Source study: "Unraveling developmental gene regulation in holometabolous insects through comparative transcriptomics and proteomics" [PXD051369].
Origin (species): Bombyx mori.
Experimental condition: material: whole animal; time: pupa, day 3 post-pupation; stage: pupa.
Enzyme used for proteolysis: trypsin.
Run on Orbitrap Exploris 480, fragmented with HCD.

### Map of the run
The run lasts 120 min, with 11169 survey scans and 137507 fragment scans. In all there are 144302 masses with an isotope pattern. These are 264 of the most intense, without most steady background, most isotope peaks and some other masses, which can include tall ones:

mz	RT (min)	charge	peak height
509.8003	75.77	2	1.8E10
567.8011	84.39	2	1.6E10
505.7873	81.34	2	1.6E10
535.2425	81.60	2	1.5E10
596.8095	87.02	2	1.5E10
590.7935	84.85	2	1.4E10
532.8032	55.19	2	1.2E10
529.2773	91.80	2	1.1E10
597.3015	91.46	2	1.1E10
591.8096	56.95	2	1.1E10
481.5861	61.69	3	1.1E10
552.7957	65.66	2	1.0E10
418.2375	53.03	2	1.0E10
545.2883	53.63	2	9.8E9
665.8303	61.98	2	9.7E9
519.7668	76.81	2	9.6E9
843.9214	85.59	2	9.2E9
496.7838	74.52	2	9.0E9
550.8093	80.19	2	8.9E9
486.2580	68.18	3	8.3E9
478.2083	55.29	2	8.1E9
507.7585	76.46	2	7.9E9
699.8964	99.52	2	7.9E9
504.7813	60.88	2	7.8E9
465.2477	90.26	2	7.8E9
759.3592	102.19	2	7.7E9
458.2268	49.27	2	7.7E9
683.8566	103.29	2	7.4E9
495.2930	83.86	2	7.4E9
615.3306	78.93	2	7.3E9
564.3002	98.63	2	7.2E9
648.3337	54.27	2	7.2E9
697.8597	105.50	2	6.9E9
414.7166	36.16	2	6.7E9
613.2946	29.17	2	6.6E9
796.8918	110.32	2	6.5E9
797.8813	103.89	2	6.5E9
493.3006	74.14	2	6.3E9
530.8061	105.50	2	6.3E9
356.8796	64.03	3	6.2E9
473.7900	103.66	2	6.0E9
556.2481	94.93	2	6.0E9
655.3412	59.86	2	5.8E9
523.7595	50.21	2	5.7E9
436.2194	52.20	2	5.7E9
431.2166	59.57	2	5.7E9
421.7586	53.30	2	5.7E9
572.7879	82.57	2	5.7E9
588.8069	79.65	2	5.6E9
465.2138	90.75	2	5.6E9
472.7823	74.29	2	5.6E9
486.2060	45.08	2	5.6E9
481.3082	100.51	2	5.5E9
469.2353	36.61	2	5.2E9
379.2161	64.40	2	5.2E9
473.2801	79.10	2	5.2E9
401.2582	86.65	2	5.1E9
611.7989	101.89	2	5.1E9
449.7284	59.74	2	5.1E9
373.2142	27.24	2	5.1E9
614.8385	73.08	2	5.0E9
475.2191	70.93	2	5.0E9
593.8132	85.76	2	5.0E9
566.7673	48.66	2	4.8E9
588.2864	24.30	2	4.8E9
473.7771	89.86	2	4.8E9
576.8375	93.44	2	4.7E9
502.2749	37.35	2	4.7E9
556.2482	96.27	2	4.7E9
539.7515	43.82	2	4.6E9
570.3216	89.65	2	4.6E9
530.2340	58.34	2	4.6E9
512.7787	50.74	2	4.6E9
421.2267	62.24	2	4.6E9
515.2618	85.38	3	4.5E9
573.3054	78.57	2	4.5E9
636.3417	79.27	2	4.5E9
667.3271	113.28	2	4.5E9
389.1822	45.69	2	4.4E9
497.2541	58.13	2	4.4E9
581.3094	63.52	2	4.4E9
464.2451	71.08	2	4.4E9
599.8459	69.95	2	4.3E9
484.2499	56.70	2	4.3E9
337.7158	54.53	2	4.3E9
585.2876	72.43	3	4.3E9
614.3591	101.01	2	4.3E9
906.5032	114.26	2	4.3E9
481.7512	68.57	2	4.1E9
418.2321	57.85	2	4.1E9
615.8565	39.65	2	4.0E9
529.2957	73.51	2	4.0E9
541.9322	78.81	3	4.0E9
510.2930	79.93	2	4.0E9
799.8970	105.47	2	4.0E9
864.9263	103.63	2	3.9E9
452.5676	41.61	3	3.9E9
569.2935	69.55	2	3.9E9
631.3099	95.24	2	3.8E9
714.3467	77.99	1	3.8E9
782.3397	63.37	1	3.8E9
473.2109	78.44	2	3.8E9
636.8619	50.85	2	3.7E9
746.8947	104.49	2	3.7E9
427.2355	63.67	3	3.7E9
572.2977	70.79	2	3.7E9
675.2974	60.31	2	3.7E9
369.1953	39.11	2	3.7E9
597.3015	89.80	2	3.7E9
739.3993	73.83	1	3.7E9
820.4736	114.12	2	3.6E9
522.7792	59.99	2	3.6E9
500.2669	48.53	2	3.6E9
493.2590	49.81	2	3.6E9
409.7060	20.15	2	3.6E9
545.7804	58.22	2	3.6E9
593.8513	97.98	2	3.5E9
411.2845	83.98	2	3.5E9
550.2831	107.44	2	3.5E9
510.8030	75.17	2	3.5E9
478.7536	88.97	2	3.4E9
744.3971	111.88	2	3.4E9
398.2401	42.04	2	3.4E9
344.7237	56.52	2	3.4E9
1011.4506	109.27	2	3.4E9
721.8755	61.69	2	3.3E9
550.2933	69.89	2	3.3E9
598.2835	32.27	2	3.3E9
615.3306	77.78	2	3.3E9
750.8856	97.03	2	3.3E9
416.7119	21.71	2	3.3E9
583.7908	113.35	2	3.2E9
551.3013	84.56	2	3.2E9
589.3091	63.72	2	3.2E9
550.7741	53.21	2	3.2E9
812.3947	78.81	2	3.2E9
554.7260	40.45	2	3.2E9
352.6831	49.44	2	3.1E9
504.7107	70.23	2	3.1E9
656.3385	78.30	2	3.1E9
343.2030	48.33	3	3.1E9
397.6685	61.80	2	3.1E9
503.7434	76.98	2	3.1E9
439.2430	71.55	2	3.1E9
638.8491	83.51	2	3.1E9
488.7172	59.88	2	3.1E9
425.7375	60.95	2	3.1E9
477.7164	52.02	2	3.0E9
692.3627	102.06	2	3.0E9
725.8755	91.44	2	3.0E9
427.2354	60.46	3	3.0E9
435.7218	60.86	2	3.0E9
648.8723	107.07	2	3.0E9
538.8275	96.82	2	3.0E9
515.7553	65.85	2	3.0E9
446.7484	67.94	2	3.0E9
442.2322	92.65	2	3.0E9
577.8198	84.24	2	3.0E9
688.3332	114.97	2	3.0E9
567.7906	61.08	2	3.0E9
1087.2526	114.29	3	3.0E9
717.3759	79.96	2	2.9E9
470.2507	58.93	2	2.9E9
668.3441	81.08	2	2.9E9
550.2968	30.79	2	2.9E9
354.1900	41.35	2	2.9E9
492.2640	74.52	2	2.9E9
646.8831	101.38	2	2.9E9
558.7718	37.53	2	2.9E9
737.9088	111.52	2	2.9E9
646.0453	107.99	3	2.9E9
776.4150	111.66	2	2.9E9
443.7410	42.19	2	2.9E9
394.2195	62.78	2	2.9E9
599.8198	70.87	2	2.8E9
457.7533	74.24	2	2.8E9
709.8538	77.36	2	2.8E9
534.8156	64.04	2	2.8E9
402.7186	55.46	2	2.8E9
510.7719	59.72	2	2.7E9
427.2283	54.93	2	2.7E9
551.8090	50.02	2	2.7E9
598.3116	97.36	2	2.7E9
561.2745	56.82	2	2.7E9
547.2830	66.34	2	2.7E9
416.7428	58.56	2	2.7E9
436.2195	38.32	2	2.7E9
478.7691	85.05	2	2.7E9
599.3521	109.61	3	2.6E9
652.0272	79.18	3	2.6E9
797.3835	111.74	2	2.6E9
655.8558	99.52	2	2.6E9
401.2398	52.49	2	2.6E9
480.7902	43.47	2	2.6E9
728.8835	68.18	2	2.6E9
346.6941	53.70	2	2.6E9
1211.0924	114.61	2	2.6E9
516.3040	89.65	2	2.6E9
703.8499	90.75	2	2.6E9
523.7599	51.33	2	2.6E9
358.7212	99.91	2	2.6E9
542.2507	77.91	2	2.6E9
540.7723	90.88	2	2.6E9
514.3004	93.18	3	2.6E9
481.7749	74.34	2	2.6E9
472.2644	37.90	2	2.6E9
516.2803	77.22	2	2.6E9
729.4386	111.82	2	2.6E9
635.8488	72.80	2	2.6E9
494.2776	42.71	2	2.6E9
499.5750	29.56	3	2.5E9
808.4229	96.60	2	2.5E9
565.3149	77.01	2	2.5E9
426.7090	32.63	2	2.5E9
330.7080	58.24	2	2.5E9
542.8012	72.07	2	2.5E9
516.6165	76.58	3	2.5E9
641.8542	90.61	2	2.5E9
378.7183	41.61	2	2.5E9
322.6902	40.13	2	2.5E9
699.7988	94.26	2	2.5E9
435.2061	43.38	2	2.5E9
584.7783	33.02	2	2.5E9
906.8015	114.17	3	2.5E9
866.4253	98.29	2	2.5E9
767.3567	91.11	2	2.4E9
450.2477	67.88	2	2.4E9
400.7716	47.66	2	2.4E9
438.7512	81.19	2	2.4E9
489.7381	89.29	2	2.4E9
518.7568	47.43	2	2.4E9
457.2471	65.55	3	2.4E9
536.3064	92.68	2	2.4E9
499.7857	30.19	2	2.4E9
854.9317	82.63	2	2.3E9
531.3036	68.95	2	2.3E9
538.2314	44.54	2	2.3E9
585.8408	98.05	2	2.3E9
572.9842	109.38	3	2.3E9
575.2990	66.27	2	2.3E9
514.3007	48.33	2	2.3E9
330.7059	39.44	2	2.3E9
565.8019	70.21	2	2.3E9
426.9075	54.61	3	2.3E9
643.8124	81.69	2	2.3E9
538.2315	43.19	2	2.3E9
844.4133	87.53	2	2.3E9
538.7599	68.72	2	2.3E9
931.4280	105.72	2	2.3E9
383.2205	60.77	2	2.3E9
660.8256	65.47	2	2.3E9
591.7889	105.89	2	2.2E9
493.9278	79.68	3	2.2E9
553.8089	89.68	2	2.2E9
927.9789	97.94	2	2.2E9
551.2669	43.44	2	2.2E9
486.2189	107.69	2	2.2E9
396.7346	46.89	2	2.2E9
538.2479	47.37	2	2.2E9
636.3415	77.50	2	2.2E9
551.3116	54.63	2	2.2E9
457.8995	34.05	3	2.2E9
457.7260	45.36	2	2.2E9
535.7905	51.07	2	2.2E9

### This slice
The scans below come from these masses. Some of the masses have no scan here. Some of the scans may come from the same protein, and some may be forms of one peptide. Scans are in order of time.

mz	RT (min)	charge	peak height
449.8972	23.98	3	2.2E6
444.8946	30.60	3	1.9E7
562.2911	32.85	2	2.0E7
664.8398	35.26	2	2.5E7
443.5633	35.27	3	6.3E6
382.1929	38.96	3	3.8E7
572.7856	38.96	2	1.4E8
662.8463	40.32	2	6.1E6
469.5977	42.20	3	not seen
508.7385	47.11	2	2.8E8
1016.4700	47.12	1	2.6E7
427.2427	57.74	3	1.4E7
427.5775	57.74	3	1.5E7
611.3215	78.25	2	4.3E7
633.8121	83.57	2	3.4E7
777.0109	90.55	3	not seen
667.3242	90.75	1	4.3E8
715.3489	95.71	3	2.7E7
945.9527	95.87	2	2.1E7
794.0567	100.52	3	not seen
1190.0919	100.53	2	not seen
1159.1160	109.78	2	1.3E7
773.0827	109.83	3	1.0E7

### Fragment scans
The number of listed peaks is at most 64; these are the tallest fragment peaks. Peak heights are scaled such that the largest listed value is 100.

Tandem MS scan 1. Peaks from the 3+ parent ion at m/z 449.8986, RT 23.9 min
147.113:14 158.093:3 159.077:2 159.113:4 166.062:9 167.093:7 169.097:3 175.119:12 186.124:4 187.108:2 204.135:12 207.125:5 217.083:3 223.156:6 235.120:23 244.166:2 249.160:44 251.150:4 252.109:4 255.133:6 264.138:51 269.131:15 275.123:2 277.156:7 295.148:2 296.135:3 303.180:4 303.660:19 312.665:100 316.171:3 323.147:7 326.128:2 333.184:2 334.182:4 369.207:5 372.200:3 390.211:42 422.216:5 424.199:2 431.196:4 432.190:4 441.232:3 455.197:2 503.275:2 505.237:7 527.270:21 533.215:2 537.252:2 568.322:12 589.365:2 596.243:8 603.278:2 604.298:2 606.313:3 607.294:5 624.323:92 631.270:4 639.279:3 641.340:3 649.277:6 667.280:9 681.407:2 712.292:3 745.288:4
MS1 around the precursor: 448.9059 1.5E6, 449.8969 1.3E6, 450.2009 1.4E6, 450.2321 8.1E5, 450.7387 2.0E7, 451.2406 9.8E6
Potential peptides:
- H(cam)TQGDALGGHAVK (very weak, 30%)
- (cam)-HTQGDALGGHAVK (very weak, 5%)
- another sequence or form (moderate, 65%)
Same sequence; the site is what is uncertain.
Fragment assignments (first sequence): 147.113 = y1, 159.113 = y3^2, 167.093 = a1, 296.135 = b2, 424.199 = b3, 568.322 = y6, 596.243 = b5, 667.280 = b6, 681.407 = y7

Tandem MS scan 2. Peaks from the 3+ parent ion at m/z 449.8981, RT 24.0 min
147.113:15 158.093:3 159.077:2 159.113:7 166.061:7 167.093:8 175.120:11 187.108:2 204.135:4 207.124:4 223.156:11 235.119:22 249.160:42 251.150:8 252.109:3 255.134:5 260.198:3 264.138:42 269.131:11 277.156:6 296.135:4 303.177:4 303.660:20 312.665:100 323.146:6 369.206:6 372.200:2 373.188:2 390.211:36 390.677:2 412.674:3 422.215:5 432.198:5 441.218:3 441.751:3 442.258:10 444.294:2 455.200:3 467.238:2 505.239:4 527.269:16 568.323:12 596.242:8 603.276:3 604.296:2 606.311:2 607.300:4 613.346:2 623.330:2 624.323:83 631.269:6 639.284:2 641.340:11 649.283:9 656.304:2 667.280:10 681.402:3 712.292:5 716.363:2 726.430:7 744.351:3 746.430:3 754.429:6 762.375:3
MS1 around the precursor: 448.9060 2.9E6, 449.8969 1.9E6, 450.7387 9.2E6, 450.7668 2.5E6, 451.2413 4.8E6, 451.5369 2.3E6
Potential peptides:
- H(cam)TQGDALGGHAVK (very weak, 25%)
- another sequence or form (moderate, 75%)
Fragment assignments: 147.113 = y1, 159.113 = y3^2, 167.093 = a1, 296.135 = b2, 568.323 = y6, 596.242 = b5, 639.284 = a6, 667.280 = b6, 681.402 = y7

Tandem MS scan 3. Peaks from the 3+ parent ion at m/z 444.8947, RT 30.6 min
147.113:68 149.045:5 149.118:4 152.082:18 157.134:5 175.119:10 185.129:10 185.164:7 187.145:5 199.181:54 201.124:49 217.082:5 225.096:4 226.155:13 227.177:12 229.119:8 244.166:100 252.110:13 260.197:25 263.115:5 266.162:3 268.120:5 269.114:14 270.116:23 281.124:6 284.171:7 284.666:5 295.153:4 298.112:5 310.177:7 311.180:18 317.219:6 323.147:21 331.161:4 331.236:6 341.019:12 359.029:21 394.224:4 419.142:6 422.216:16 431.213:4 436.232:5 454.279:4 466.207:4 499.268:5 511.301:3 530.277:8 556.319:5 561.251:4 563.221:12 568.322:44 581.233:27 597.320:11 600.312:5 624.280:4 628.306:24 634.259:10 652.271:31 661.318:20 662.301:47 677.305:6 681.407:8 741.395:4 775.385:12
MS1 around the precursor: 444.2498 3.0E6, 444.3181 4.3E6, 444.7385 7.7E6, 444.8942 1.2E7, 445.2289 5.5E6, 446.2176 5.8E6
Potential peptides:
- (ac)-HTQGDALGGHAVK (moderate, 70%)
- another sequence or form (very weak, 30%)
Fragment assignments: 147.113 = y1, 152.082 = a1, 225.096 = b4-NH3^2, 252.110 = GGH internal, 263.115 = b2-H2O, 281.124 = b2, 284.666 = y6^2, 317.219 = y3, 323.147 = GGHA internal, 454.279 = y4, 466.207 = b4, 511.301 = y5, 563.221 = b5-H2O, 568.322 = y6, 581.233 = b5, 624.280 = a6, 634.259 = b6-H2O, 652.271 = b6, 681.407 = y7

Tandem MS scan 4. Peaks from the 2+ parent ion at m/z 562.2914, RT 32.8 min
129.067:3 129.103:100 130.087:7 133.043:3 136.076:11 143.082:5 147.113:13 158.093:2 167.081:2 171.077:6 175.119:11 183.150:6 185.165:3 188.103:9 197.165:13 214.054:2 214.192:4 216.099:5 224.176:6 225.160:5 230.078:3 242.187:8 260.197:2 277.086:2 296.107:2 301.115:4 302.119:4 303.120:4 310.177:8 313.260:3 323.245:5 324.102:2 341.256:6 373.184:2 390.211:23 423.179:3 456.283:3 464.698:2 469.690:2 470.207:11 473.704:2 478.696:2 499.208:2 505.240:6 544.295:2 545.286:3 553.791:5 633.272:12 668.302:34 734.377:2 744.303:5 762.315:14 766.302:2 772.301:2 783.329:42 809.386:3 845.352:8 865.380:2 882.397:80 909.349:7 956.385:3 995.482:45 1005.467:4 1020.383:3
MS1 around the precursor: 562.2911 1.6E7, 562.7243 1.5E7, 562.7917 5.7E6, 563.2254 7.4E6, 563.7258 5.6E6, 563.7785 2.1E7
Potential peptides:
- KLVDYDSQR (very strong, 99%)
Fragment assignments: 136.076 = immonium Y, 158.093 = y1-NH3, 175.119 = y1, 214.192 = a2, 224.176 = b2-H2O, 225.160 = b2-NH3, 242.187 = b2, 310.177 = b5^2, 313.260 = a3, 323.245 = b3-H2O, 341.256 = b3, 373.184 = y3-NH3, 390.211 = y3, 456.283 = b4, 505.240 = y4, 668.302 = y5, 734.377 = b6, 766.302 = y6-NH3, 783.329 = y6, 882.397 = y7, 995.482 = y8
Looks chimeric with: NTM(ox)EYC(cam)YK, 2+, precursor 562.72. Ions: 147.113 = y1, 216.099 = b2, 470.207 = y3, 633.272 = y4, 762.315 = y5, 909.349 = y6

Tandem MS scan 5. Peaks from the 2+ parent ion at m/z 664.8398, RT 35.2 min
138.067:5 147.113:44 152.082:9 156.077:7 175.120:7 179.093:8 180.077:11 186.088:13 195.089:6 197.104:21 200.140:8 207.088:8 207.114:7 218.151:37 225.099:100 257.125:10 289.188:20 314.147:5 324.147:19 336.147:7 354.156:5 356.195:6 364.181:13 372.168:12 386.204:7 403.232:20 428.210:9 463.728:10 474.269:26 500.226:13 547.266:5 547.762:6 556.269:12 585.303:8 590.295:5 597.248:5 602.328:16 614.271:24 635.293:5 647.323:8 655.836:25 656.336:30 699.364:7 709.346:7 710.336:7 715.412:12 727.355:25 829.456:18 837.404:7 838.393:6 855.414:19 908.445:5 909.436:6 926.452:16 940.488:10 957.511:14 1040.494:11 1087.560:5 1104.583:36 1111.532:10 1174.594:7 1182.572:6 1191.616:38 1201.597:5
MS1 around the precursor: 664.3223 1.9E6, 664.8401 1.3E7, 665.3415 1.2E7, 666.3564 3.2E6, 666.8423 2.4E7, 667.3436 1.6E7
Potential peptides:
- HSFQNLQANAAK (very strong, 99%)
Fragment assignments: 147.113 = y1, 186.088 = AN internal, 197.104 = a2, 200.140 = y2-H2O, 207.088 = b2-H2O, 218.151 = y2, 225.099 = b2, 257.125 = ANA internal, 289.188 = y3, 314.147 = QAN internal, 354.156 = b3-H2O, 356.195 = QNL internal, 364.181 = b6^2, 372.168 = b3, 386.204 = y4-NH3, 403.232 = y4, 428.210 = b7^2, 463.728 = b8^2, 474.269 = y5, 500.226 = b4, 547.266 = b10-H2O^2, 547.762 = b10-NH3^2, 556.269 = b10^2, 585.303 = y6-NH3, 597.248 = b5-NH3, 602.328 = y6, 614.271 = b5, 655.836 = precursor-H2O^2, 656.336 = precursor-H2O^2 iso1, 699.364 = a6, 709.346 = b6-H2O, 715.412 = y7, 727.355 = b6, 829.456 = y8, 837.404 = b7-H2O, 838.393 = b7-NH3, 855.414 = b7, 908.445 = b8-H2O, 926.452 = b8, 940.488 = y9-NH3, 957.511 = y9, 1040.494 = b9, 1087.560 = y10-NH3, 1104.583 = y10, 1111.532 = b10, 1174.594 = y11-NH3, 1182.572 = b11, 1191.616 = y11

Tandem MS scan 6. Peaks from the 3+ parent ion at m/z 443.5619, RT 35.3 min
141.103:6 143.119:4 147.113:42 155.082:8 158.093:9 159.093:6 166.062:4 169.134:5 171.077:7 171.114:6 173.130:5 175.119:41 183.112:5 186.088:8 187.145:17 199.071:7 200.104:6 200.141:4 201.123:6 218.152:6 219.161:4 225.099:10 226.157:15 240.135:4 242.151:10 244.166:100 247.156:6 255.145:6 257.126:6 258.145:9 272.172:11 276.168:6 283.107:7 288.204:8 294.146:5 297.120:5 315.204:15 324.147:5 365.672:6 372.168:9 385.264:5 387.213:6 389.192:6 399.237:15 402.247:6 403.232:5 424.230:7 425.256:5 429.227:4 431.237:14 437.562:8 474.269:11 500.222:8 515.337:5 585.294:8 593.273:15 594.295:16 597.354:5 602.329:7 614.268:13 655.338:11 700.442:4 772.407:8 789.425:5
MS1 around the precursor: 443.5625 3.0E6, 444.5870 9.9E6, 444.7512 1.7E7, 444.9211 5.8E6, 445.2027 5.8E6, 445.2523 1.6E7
The same neutral mass as scan 5, in a different charge state and at about the same time. Recurring here: scan 5's b3, b4, b5, y1, y2, y4, y5 and y6.
Potential peptides:
- HSFQNLQANAAK (very strong, 99%)
Fragment assignments: 147.113 = y1, 200.141 = y2-H2O, 201.123 = y2-NH3, 218.152 = y2, 225.099 = b2, 257.126 = ANA internal, 372.168 = b3, 403.232 = y4, 437.562 = precursor-H2O^3, 474.269 = y5, 500.222 = b4, 602.329 = y6, 614.268 = b5

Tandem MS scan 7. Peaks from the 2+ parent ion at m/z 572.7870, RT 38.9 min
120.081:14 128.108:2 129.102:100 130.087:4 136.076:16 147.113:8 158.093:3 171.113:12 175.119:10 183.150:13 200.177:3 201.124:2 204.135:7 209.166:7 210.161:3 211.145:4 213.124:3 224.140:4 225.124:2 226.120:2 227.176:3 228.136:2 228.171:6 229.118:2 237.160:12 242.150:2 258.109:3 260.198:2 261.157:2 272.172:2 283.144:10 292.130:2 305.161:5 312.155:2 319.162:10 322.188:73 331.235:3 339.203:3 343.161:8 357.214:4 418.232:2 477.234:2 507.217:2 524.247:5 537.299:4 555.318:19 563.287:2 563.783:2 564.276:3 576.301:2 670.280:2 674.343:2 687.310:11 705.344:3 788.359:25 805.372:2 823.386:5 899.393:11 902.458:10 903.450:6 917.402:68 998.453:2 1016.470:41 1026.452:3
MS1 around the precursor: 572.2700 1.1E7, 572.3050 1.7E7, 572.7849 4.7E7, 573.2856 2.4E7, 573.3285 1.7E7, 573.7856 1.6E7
Potential peptides:
- KVETYSDFR (very strong, 99%)
Fragment assignments: 120.081 = immonium F, 136.076 = immonium Y, 158.093 = y1-NH3, 175.119 = y1, 200.177 = a2, 201.124 = VE-CO internal, 210.161 = b2-H2O, 211.145 = b2-NH3, 228.171 = b2, 229.118 = VE internal, 305.161 = y2-NH3, 322.188 = y2, 339.203 = b3-H2O, 357.214 = b3, 507.217 = y4-NH3, 524.247 = y4, 563.783 = precursor-H2O^2, 564.276 = precursor-NH3^2, 670.280 = y5-NH3, 687.310 = y5, 788.359 = y6, 805.372 = b7-H2O, 823.386 = b7, 899.393 = y7-H2O, 917.402 = y7, 998.453 = y8-H2O, 1016.470 = y8

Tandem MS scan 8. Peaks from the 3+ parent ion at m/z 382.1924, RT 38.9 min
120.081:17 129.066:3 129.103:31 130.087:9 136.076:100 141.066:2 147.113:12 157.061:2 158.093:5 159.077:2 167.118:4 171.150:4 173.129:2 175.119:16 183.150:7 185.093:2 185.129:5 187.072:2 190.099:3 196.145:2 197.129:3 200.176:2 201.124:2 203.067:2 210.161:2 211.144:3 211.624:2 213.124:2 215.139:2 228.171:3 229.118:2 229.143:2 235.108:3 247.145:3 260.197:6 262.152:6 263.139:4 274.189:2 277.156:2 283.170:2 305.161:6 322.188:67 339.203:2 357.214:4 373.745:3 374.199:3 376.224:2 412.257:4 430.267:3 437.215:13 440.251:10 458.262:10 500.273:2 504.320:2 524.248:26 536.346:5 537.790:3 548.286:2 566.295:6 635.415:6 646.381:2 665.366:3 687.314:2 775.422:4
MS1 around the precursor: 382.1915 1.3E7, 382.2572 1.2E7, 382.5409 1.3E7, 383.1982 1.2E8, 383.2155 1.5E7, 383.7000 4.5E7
The same neutral mass as scan 7, at another charge and at about the same time. The peaks in common include scan 7's b2, b3, y1, y2, y4 and y5.
Potential peptides:
- KVETYSDFR (very strong, 99%)
Fragment assignments: 120.081 = immonium F, 136.076 = immonium Y, 158.093 = y1-NH3, 175.119 = y1, 200.176 = a2, 201.124 = VE-CO internal, 203.067 = SD internal, 210.161 = b2-H2O, 211.144 = b2-NH3, 228.171 = b2, 229.118 = VE internal, 305.161 = y2-NH3, 322.188 = y2, 339.203 = b3-H2O, 357.214 = b3, 430.267 = a4, 437.215 = y3, 440.251 = b4-H2O, 458.262 = b4, 524.248 = y4, 687.314 = y5

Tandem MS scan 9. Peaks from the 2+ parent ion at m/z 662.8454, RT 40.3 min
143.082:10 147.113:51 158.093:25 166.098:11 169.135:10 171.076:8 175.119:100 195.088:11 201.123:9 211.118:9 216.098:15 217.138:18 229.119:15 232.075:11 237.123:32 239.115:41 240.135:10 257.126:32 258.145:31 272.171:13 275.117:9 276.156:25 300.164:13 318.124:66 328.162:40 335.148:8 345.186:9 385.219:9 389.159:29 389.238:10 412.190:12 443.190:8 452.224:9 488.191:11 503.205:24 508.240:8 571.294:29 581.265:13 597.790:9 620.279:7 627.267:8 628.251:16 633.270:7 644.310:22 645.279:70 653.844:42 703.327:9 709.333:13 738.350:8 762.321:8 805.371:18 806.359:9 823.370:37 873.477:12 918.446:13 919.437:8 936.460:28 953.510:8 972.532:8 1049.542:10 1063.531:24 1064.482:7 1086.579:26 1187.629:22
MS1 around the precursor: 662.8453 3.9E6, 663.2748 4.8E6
Potential peptides:
- HTNVEQNLIEK (very strong, 99%)
Fragment assignments: 147.113 = y1, 211.118 = a2, 239.115 = b2, 258.145 = y2-H2O, 276.156 = y2, 335.148 = b3-H2O, 389.238 = y3, 412.190 = b7^2, 452.224 = b4, 581.265 = b5, 653.844 = precursor-H2O^2, 709.333 = b6, 805.371 = b7-H2O, 823.370 = b7, 873.477 = y7, 918.446 = b8-H2O, 919.437 = b8-NH3, 936.460 = b8, 972.532 = y8, 1049.542 = b9, 1086.579 = y9, 1187.629 = y10

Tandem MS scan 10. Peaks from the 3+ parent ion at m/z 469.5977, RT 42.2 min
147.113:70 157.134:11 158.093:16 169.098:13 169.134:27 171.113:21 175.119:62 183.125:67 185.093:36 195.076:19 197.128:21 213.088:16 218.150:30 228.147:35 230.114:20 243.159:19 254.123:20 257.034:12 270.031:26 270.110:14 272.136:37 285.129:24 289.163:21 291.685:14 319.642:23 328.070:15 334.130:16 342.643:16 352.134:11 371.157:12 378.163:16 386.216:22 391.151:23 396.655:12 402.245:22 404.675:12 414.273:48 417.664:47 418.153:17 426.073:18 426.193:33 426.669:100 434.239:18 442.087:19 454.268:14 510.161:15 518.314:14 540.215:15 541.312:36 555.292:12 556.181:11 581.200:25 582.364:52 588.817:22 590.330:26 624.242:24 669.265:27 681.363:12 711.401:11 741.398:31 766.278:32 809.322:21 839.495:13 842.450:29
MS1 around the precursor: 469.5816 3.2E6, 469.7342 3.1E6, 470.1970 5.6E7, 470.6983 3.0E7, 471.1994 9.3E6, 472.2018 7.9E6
Potential peptides:
- DPGTPVKEPAPVAK via the M+1 peak (very strong, 99%)
Fragment assignments: 147.113 = y1, 185.093 = a2, 195.076 = b2-H2O, 213.088 = b2, 218.150 = y2, 243.159 = y5^2, 270.110 = b3, 291.685 = y6^2, 371.157 = b4, 414.273 = y4, 454.268 = PVKE internal, 518.314 = y10^2, 582.364 = y6, 711.401 = y7, 839.495 = y8

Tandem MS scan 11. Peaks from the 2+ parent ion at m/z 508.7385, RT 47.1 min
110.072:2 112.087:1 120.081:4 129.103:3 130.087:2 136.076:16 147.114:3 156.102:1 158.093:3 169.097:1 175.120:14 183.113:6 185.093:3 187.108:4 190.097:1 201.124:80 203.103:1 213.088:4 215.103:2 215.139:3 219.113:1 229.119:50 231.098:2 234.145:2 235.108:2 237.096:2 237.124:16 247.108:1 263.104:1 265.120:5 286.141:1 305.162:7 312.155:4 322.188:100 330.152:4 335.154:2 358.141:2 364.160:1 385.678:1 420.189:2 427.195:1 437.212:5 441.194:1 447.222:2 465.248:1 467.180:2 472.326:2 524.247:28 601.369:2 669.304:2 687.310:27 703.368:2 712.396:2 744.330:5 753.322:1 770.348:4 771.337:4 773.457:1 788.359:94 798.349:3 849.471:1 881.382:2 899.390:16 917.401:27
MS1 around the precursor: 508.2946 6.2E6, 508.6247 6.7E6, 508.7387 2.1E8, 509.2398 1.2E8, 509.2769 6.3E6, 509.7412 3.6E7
Compared with scan 8, this peptide measures about 128.09 Da lighter. Shared peaks include scan 8's y1, y2, y3, y4 and y5. Shifted by that mass: that scan's b3 to 229.119 (b2 here).
Potential peptides:
- VETYSDFR (very strong, 99%)
Fragment assignments: 112.087 = immonium R-NH3, 120.081 = immonium F, 136.076 = immonium Y, 158.093 = y1-NH3, 175.120 = y1, 201.124 = a2, 203.103 = ET-CO internal, 213.088 = ET-H2O internal, 229.119 = b2, 231.098 = ET internal, 235.108 = DF-CO internal, 237.124 = TY-CO internal, 247.108 = TY-H2O internal, 263.104 = DF internal, 265.120 = TY internal, 305.162 = y2-NH3, 312.155 = b3-H2O, 322.188 = y2, 335.154 = y5-H2O^2, 385.678 = y6-H2O^2, 420.189 = y3-NH3, 437.212 = y3, 467.180 = TYSD internal, 524.247 = y4, 669.304 = y5-H2O, 687.310 = y5, 770.348 = y6-H2O, 771.337 = y6-NH3, 788.359 = y6, 899.390 = y7-H2O, 917.401 = y7

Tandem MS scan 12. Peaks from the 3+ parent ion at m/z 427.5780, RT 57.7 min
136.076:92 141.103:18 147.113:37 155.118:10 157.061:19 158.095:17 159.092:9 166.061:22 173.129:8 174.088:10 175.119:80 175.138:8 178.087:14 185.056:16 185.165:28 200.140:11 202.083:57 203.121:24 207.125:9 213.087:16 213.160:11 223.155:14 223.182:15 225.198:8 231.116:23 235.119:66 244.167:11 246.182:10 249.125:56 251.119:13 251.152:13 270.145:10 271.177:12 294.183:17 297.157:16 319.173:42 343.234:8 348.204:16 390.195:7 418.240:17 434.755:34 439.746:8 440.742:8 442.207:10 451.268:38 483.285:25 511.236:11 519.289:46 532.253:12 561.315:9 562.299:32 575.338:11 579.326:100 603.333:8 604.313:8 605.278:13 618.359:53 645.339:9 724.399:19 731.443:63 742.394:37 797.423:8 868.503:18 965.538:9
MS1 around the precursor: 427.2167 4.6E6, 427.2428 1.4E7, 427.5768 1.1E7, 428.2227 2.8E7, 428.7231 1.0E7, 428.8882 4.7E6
Potential peptides:
- SNIPHLVTVSGR via the M+1 peak (very strong, 99%)
Fragment assignments: 158.095 = y1-NH3, 174.088 = a2, 175.119 = y1, 185.056 = b2-NH3, 202.083 = b2, 297.157 = b3-H2O, 319.173 = y3, 348.204 = IPH internal, 418.240 = y4, 434.755 = y8^2, 451.268 = HLVT internal, 483.285 = y9^2, 519.289 = y5, 532.253 = b5-NH3, 618.359 = y6, 645.339 = b6-NH3, 731.443 = y7, 868.503 = y8

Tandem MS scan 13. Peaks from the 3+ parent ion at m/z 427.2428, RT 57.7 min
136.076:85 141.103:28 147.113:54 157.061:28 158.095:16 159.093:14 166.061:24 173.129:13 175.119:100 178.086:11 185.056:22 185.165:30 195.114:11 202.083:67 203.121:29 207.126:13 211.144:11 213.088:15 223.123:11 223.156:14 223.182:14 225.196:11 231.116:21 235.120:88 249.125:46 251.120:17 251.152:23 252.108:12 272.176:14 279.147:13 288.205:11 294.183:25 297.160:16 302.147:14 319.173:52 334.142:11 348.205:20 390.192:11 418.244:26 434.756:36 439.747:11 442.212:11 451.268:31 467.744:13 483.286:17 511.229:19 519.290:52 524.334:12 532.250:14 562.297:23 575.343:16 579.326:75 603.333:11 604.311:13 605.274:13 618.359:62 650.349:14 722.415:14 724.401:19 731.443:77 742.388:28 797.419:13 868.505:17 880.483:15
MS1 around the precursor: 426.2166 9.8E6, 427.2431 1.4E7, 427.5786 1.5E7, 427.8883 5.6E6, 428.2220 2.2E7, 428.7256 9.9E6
Potential peptides:
- SNIPHLVTVSGR (very strong, 99%)
Fragment assignments: 158.095 = y1-NH3, 175.119 = y1, 185.056 = b2-NH3, 202.083 = b2, 297.160 = b3-H2O, 302.147 = y3-NH3, 319.173 = y3, 348.205 = IPH internal, 418.244 = y4, 434.756 = y8^2, 451.268 = HLVT internal, 483.286 = y9^2, 519.290 = y5, 532.250 = b5-NH3, 618.359 = y6, 731.443 = y7, 868.505 = y8

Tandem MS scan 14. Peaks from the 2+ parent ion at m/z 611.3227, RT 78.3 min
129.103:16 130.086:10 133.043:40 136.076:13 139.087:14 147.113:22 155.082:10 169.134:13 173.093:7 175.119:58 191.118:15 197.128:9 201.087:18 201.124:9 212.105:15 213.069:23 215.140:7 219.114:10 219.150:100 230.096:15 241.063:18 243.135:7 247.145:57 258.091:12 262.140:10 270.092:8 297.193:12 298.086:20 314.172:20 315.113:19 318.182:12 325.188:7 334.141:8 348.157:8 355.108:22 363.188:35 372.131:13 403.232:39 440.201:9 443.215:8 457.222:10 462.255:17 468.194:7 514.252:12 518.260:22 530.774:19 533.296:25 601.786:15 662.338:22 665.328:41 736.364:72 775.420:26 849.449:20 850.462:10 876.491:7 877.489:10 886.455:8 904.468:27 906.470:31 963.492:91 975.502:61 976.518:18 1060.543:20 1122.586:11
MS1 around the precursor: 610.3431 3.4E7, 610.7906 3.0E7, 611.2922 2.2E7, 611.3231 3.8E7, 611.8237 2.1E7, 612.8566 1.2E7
Potential peptides:
- VFAELEAVTDK (very strong, 99%)
Fragment assignments: 129.103 = y1-H2O, 130.086 = y1-NH3, 147.113 = y1, 219.150 = a2, 247.145 = b2, 262.140 = y2, 314.172 = AEL internal, 318.182 = b3, 348.157 = FAE internal, 363.188 = y3, 443.215 = AELE internal, 462.255 = y4, 533.296 = y5, 662.338 = y6, 775.420 = y7, 886.455 = y8-H2O, 904.468 = y8, 975.502 = y9
Looks chimeric with: C(cam)PGGLAFDIDR, 2+, precursor 610.79. Ions: 175.119 = y1, 258.091 = b2, 315.113 = b3, 403.232 = y3, 518.260 = y4, 665.328 = y5, 736.364 = y6, 849.449 = y7, 906.470 = y8, 963.492 = y9, 1060.543 = y10

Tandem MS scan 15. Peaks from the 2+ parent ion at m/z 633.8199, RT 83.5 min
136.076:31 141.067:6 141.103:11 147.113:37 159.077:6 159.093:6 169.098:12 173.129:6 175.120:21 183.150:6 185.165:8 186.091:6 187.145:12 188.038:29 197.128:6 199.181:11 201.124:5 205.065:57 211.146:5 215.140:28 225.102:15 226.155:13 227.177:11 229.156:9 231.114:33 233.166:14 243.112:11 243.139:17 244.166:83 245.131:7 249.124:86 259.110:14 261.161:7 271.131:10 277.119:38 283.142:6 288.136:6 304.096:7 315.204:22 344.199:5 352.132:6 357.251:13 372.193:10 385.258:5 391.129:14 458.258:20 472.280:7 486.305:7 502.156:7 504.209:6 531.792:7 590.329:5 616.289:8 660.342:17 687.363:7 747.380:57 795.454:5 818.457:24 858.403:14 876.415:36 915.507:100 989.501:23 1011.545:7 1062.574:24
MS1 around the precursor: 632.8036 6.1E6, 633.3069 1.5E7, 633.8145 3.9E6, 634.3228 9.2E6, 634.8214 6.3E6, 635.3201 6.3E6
Potential peptides:
- GM(ox)FPANFTRPI (very strong, 99%)
Fragment assignments: 141.067 = b2-CH4SO, 205.065 = b2, 211.146 = y2-H2O, 229.156 = y2, 283.142 = PAN internal, 288.136 = b3-CH4SO, 352.132 = b3, 385.258 = y3, 458.258 = y8^2, 486.305 = y4, 531.792 = y9^2, 687.363 = PANFTR internal, 818.457 = y7, 915.507 = y8, 1062.574 = y9
Looks chimeric with: EFLESGMDLPK, 2+, precursor 633.31. Ions: 147.113 = y1, 244.166 = y2, 277.119 = b2, 357.251 = y3, 472.280 = y4, 660.342 = y6, 876.415 = y8, 989.501 = y9

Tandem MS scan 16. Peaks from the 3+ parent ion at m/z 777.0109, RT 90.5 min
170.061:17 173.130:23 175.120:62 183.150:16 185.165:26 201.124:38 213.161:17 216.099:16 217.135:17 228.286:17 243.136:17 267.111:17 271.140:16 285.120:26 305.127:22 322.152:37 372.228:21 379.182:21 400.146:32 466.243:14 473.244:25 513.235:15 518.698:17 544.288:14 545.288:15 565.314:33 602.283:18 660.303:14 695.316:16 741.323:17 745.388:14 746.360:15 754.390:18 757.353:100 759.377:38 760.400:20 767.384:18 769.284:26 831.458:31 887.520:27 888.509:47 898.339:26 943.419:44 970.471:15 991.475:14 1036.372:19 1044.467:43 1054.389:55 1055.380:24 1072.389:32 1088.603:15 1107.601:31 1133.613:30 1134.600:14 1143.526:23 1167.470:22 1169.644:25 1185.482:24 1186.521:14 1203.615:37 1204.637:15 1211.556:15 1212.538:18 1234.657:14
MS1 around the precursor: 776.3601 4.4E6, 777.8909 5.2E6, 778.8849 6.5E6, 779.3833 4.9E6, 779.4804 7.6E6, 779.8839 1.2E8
Potential peptides:
- GEDHC(cam)GIESSIVTGEPFLDEH via the M+1 peak (very strong, 99%)
Fragment assignments: 267.111 = y2-H2O, 285.120 = y2, 379.182 = y6^2, 400.146 = y3, 473.244 = PFLD internal, 513.235 = y4, 602.283 = PFLDE internal, 660.303 = y5, 757.353 = y6, 769.284 = b7, 898.339 = b8, 943.419 = y8, 1044.467 = y9, 1054.389 = b10-H2O, 1072.389 = b10, 1143.526 = y10, 1167.470 = b11-H2O, 1185.482 = b11

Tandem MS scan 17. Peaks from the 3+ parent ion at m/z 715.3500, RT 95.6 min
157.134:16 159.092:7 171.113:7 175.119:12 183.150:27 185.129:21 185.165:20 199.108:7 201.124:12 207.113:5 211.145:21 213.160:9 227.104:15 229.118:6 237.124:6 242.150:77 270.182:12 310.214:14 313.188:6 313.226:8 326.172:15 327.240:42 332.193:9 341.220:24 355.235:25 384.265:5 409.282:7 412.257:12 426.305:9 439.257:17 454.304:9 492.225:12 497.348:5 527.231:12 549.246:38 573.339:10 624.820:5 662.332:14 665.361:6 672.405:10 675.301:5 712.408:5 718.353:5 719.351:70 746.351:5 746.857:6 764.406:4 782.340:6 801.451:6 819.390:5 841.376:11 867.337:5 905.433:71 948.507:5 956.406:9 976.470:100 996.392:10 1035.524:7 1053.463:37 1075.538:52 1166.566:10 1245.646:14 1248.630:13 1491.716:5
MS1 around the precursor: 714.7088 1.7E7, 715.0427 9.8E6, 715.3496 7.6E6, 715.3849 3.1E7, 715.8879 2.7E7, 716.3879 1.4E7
Potential peptides:
- YTREDSDELSFEVGDIIR (moderate, 80%)
- another sequence or form (very weak, 20%)
Fragment assignments: 175.119 = y1, 237.124 = a2, 384.265 = y3-NH3, 573.339 = y5, 672.405 = y6, 801.451 = y7, 867.337 = b7, 948.507 = y8, 996.392 = b8
Looks chimeric with: LAGLVAWGIGC(cam)GQK, 2+, precursor 715.39. Ions: 185.129 = b2, 242.150 = b3, 332.193 = y3, 355.235 = b4, 454.304 = b5, 492.225 = y4, 549.246 = y5, 662.332 = y6, 719.351 = y7, 905.433 = y8, 976.470 = y9, 1075.538 = y10, 1245.646 = y12

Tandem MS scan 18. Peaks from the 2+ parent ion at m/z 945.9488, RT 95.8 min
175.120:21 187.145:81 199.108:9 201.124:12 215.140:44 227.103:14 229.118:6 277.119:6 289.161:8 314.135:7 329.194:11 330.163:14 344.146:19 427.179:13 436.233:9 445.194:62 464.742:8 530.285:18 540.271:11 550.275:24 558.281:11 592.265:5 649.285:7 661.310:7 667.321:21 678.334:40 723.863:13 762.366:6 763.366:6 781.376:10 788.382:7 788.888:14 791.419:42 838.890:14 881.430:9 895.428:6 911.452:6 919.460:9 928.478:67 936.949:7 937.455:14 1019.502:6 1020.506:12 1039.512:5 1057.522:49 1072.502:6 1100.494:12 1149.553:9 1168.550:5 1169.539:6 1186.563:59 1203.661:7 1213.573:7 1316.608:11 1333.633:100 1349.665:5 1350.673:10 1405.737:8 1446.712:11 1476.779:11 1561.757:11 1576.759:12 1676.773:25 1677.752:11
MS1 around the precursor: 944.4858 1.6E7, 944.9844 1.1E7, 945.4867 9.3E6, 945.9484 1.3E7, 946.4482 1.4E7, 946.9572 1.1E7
Potential peptides:
- TLDDIFEEHLQNFNR (strong, 90%)
Fragment assignments: 175.120 = y1, 187.145 = a2, 201.124 = LD-CO internal, 215.140 = b2, 229.118 = LD internal, 277.119 = FE internal, 289.161 = y2, 344.146 = LDD internal, 436.233 = y3, 445.194 = b4, 464.742 = y7^2, 530.285 = a5, 540.271 = b5-H2O, 550.275 = y4, 558.281 = b5, 661.310 = y5-NH3, 667.321 = y10^2, 678.334 = y5, 723.863 = y11^2, 781.376 = y12^2, 791.419 = y6, 838.890 = y13^2, 895.428 = y14^2, 911.452 = y7-NH3, 928.478 = y7, 936.949 = precursor-H2O^2, 937.455 = precursor-H2O^2 iso1, 1039.512 = y8-H2O, 1057.522 = y8, 1072.502 = a9, 1100.494 = b9, 1168.550 = y9-H2O, 1169.539 = y9-NH3, 1186.563 = y9, 1213.573 = b10, 1316.608 = y10-NH3, 1333.633 = y10, 1446.712 = y11, 1561.757 = y12, 1676.773 = y13

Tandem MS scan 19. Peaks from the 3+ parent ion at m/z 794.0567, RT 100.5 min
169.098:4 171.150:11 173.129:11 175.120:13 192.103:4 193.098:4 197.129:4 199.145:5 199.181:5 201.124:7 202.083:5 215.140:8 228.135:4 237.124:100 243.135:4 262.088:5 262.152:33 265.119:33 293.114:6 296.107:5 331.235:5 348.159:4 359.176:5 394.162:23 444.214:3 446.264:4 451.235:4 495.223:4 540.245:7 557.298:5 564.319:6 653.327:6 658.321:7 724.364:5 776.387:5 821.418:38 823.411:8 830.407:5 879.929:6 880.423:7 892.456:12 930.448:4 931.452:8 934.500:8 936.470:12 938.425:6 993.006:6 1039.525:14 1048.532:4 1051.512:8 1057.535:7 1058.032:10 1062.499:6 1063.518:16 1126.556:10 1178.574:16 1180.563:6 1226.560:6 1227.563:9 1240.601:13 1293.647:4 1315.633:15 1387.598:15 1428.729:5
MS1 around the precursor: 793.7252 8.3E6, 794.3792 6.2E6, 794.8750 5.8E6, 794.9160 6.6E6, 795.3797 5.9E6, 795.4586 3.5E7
Potential peptides:
- TYEILNSELHDELPALYDSR via the M+2 peak (very strong, 99%)
Fragment assignments: 169.098 = PA internal, 175.120 = y1, 202.083 = NS internal, 215.140 = EI-CO internal, 228.135 = LN internal, 237.124 = a2, 243.135 = EI internal, 262.152 = y2, 265.119 = b2, 293.114 = YE internal, 394.162 = b3, 444.214 = LNSE internal, 495.223 = ELHD internal, 540.245 = y4, 653.327 = y5, 658.321 = b11^2, 724.364 = y6, 821.418 = b7, 879.929 = y15^2, 880.423 = y15^2 iso1, 934.500 = y8, 936.470 = y16^2, 993.006 = y17^2, 1048.532 = y18-H2O^2, 1057.535 = y18^2, 1058.032 = y18^2 iso1, 1063.518 = b9, 1178.574 = y10, 1315.633 = b11, 1428.729 = y12

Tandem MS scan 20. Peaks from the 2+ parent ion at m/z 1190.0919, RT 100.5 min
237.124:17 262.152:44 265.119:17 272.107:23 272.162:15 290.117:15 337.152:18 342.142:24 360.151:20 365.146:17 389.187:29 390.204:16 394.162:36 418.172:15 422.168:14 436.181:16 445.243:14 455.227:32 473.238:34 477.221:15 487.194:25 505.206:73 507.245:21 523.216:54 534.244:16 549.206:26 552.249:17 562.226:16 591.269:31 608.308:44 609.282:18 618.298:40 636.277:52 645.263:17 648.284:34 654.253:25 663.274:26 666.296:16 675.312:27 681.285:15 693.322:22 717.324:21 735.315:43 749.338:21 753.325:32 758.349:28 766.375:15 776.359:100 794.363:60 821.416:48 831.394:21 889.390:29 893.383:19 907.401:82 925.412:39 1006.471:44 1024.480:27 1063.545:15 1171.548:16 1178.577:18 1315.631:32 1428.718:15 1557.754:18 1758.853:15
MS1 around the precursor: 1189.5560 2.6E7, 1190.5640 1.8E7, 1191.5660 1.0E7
Potential peptides:
- TYEILNSELHDELPALYDSR via the M+1 peak (strong, 90%)
Fragment assignments: 237.124 = a2, 262.152 = y2, 265.119 = b2, 360.151 = y3-NH3, 394.162 = b3, 507.245 = b4, 523.216 = y4-NH3, 821.416 = b7, 1063.545 = b9, 1178.577 = y10, 1315.631 = b11, 1428.718 = y12, 1557.754 = b13, 1758.853 = y15

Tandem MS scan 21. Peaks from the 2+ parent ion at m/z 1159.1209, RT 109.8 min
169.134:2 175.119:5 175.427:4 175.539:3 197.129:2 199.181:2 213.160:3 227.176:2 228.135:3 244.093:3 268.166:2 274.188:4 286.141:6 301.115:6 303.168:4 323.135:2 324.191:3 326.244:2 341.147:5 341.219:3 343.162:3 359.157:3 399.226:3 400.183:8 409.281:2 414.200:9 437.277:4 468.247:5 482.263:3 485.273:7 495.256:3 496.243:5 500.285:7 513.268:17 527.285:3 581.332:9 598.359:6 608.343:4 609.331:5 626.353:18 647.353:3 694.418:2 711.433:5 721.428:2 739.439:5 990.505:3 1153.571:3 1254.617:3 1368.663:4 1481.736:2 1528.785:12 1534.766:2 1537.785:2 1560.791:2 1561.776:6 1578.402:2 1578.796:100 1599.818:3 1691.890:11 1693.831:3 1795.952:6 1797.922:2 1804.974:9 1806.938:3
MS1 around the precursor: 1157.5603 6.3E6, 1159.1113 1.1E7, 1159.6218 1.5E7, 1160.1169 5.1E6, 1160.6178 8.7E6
Potential peptides:
- LGDQVLIPLNTYTNQFPEVR (strong, 90%)
Fragment assignments: 175.119 = y1, 199.181 = LI-CO internal, 213.160 = VL internal, 227.176 = LI internal, 228.135 = QV internal, 244.093 = DQ internal, 274.188 = y2, 286.141 = b3, 301.115 = GDQ internal, 326.244 = VLI internal, 341.219 = QVL internal, 343.162 = DQV internal, 400.183 = GDQV internal, 414.200 = b4, 485.273 = a5, 495.256 = b5-H2O, 496.243 = b5-NH3, 500.285 = y4, 513.268 = b5, 598.359 = a6, 608.343 = b6-H2O, 609.331 = b6-NH3, 626.353 = b6, 647.353 = y5, 721.428 = b7-H2O, 739.439 = b7, 990.505 = y8, 1153.571 = y9, 1254.617 = y10, 1368.663 = y11, 1481.736 = y12, 1560.791 = y13-H2O, 1561.776 = y13-NH3, 1578.796 = y13, 1691.890 = y14, 1804.974 = y15

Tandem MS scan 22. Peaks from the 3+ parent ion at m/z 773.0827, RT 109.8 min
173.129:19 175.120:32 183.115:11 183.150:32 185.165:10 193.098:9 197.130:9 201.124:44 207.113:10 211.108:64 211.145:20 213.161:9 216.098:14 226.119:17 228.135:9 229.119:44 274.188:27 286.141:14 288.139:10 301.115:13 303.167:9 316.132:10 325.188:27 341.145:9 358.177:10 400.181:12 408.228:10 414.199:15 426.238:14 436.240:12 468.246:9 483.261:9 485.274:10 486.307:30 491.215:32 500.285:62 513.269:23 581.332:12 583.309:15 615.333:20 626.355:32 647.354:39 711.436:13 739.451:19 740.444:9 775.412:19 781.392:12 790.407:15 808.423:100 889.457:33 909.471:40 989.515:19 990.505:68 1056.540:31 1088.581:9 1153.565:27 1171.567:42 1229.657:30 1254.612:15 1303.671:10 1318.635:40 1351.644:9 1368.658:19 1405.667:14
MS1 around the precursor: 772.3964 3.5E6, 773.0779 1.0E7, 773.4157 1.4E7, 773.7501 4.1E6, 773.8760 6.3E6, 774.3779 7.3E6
Same neutral mass as scan 21, in a different charge state and at about the same time. Shared peaks include that scan's y1, y2, y4, y5, y8, y9, y10 and y11.
Potential peptides:
- LGDQVLIPLNTYTNQFPEVR (very strong, 99%)
Fragment assignments: 175.120 = y1, 274.188 = y2, 286.141 = b3, 301.115 = GDQ internal, 325.188 = PLN internal, 400.181 = GDQV internal, 414.199 = b4, 426.238 = PLNT internal, 483.261 = y4-NH3, 485.274 = a5, 500.285 = y4, 513.269 = b5, 626.355 = b6, 647.354 = y5, 775.412 = y6, 781.392 = y13-NH3^2, 889.457 = y7, 990.505 = y8, 1153.565 = y9, 1254.612 = y10, 1351.644 = y11-NH3, 1368.658 = y11

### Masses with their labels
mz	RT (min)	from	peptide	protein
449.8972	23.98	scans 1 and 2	H(cam)TQGDALGGHAVK (only a guess)	Cathepsin B (Q9BLI9), if the peptide is right
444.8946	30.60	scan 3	(ac)-HTQGDALGGHAVK (uncertain)	Cathepsin B (Q9BLI9), if the peptide is right
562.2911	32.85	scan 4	KLVDYDSQR	Endophilin-A (A0A8R2LXB7)
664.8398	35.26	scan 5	HSFQNLQANAAK	Endophilin-A (A0A8R2LXB7)
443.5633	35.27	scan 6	HSFQNLQANAAK	Endophilin-A (A0A8R2LXB7)
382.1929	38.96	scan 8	KVETYSDFR	pro-PO1
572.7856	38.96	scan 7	KVETYSDFR	pro-PO1
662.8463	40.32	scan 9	HTNVEQNLIEK	Endophilin-A (A0A8R2LXB7)
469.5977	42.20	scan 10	DPGTPVKEPAPVAK via the M+1 peak	Endophilin-A (A0A8R2LXB7)
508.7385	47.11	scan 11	VETYSDFR	pro-PO1
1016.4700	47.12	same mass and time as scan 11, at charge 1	VETYSDFR	pro-PO1
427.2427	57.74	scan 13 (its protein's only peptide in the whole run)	SNIPHLVTVSGR	Malonyl-CoA:ACP transacylase (MAT) domain-containing protein (A0A8R2QYH4) (rests on one peptide)
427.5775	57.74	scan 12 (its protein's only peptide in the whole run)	SNIPHLVTVSGR via the M+1 peak	Malonyl-CoA:ACP transacylase (MAT) domain-containing protein (A0A8R2QYH4) (rests on one peptide)
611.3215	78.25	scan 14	VFAELEAVTDK	Endophilin-A (A0A8R2LXB7)
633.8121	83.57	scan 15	GM(ox)FPANFTRPI	Endophilin-A (A0A8R2LXB7)
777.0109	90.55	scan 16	GEDHC(cam)GIESSIVTGEPFLDEH via the M+1 peak	Cathepsin B (Q9BLI9)
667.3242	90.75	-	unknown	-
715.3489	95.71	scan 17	YTREDSDELSFEVGDIIR (uncertain)	Endophilin-A (A0A8R2LXB7), if the peptide is right
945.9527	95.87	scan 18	TLDDIFEEHLQNFNR	Endophilin-A (A0A8R2LXB7)
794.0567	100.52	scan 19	TYEILNSELHDELPALYDSR via the M+2 peak	Endophilin-A (A0A8R2LXB7)
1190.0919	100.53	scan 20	TYEILNSELHDELPALYDSR via the M+1 peak	Endophilin-A (A0A8R2LXB7)
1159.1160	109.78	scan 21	LGDQVLIPLNTYTNQFPEVR	Endophilin-A (A0A8R2LXB7)
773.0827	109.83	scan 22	LGDQVLIPLNTYTNQFPEVR	Endophilin-A (A0A8R2LXB7)

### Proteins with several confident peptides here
- Scans 4, 5, 6, 9, 10, 14, 15, 18, 19, 20, 21 and 22: 9 peptides of Endophilin-A (A0A8R2LXB7). These scans cover residues 34-48, 113-132, 141-161, 181-200, 225-235, 309-322, 388-398 and 483-493 of its 493 residues. Scan 17 may belong here too.
- Scans 7, 8 and 11: 2 peptides of tyrosinase (pro-PO1, Q9GU89). These scans cover residues 257-265 of its 685 residues.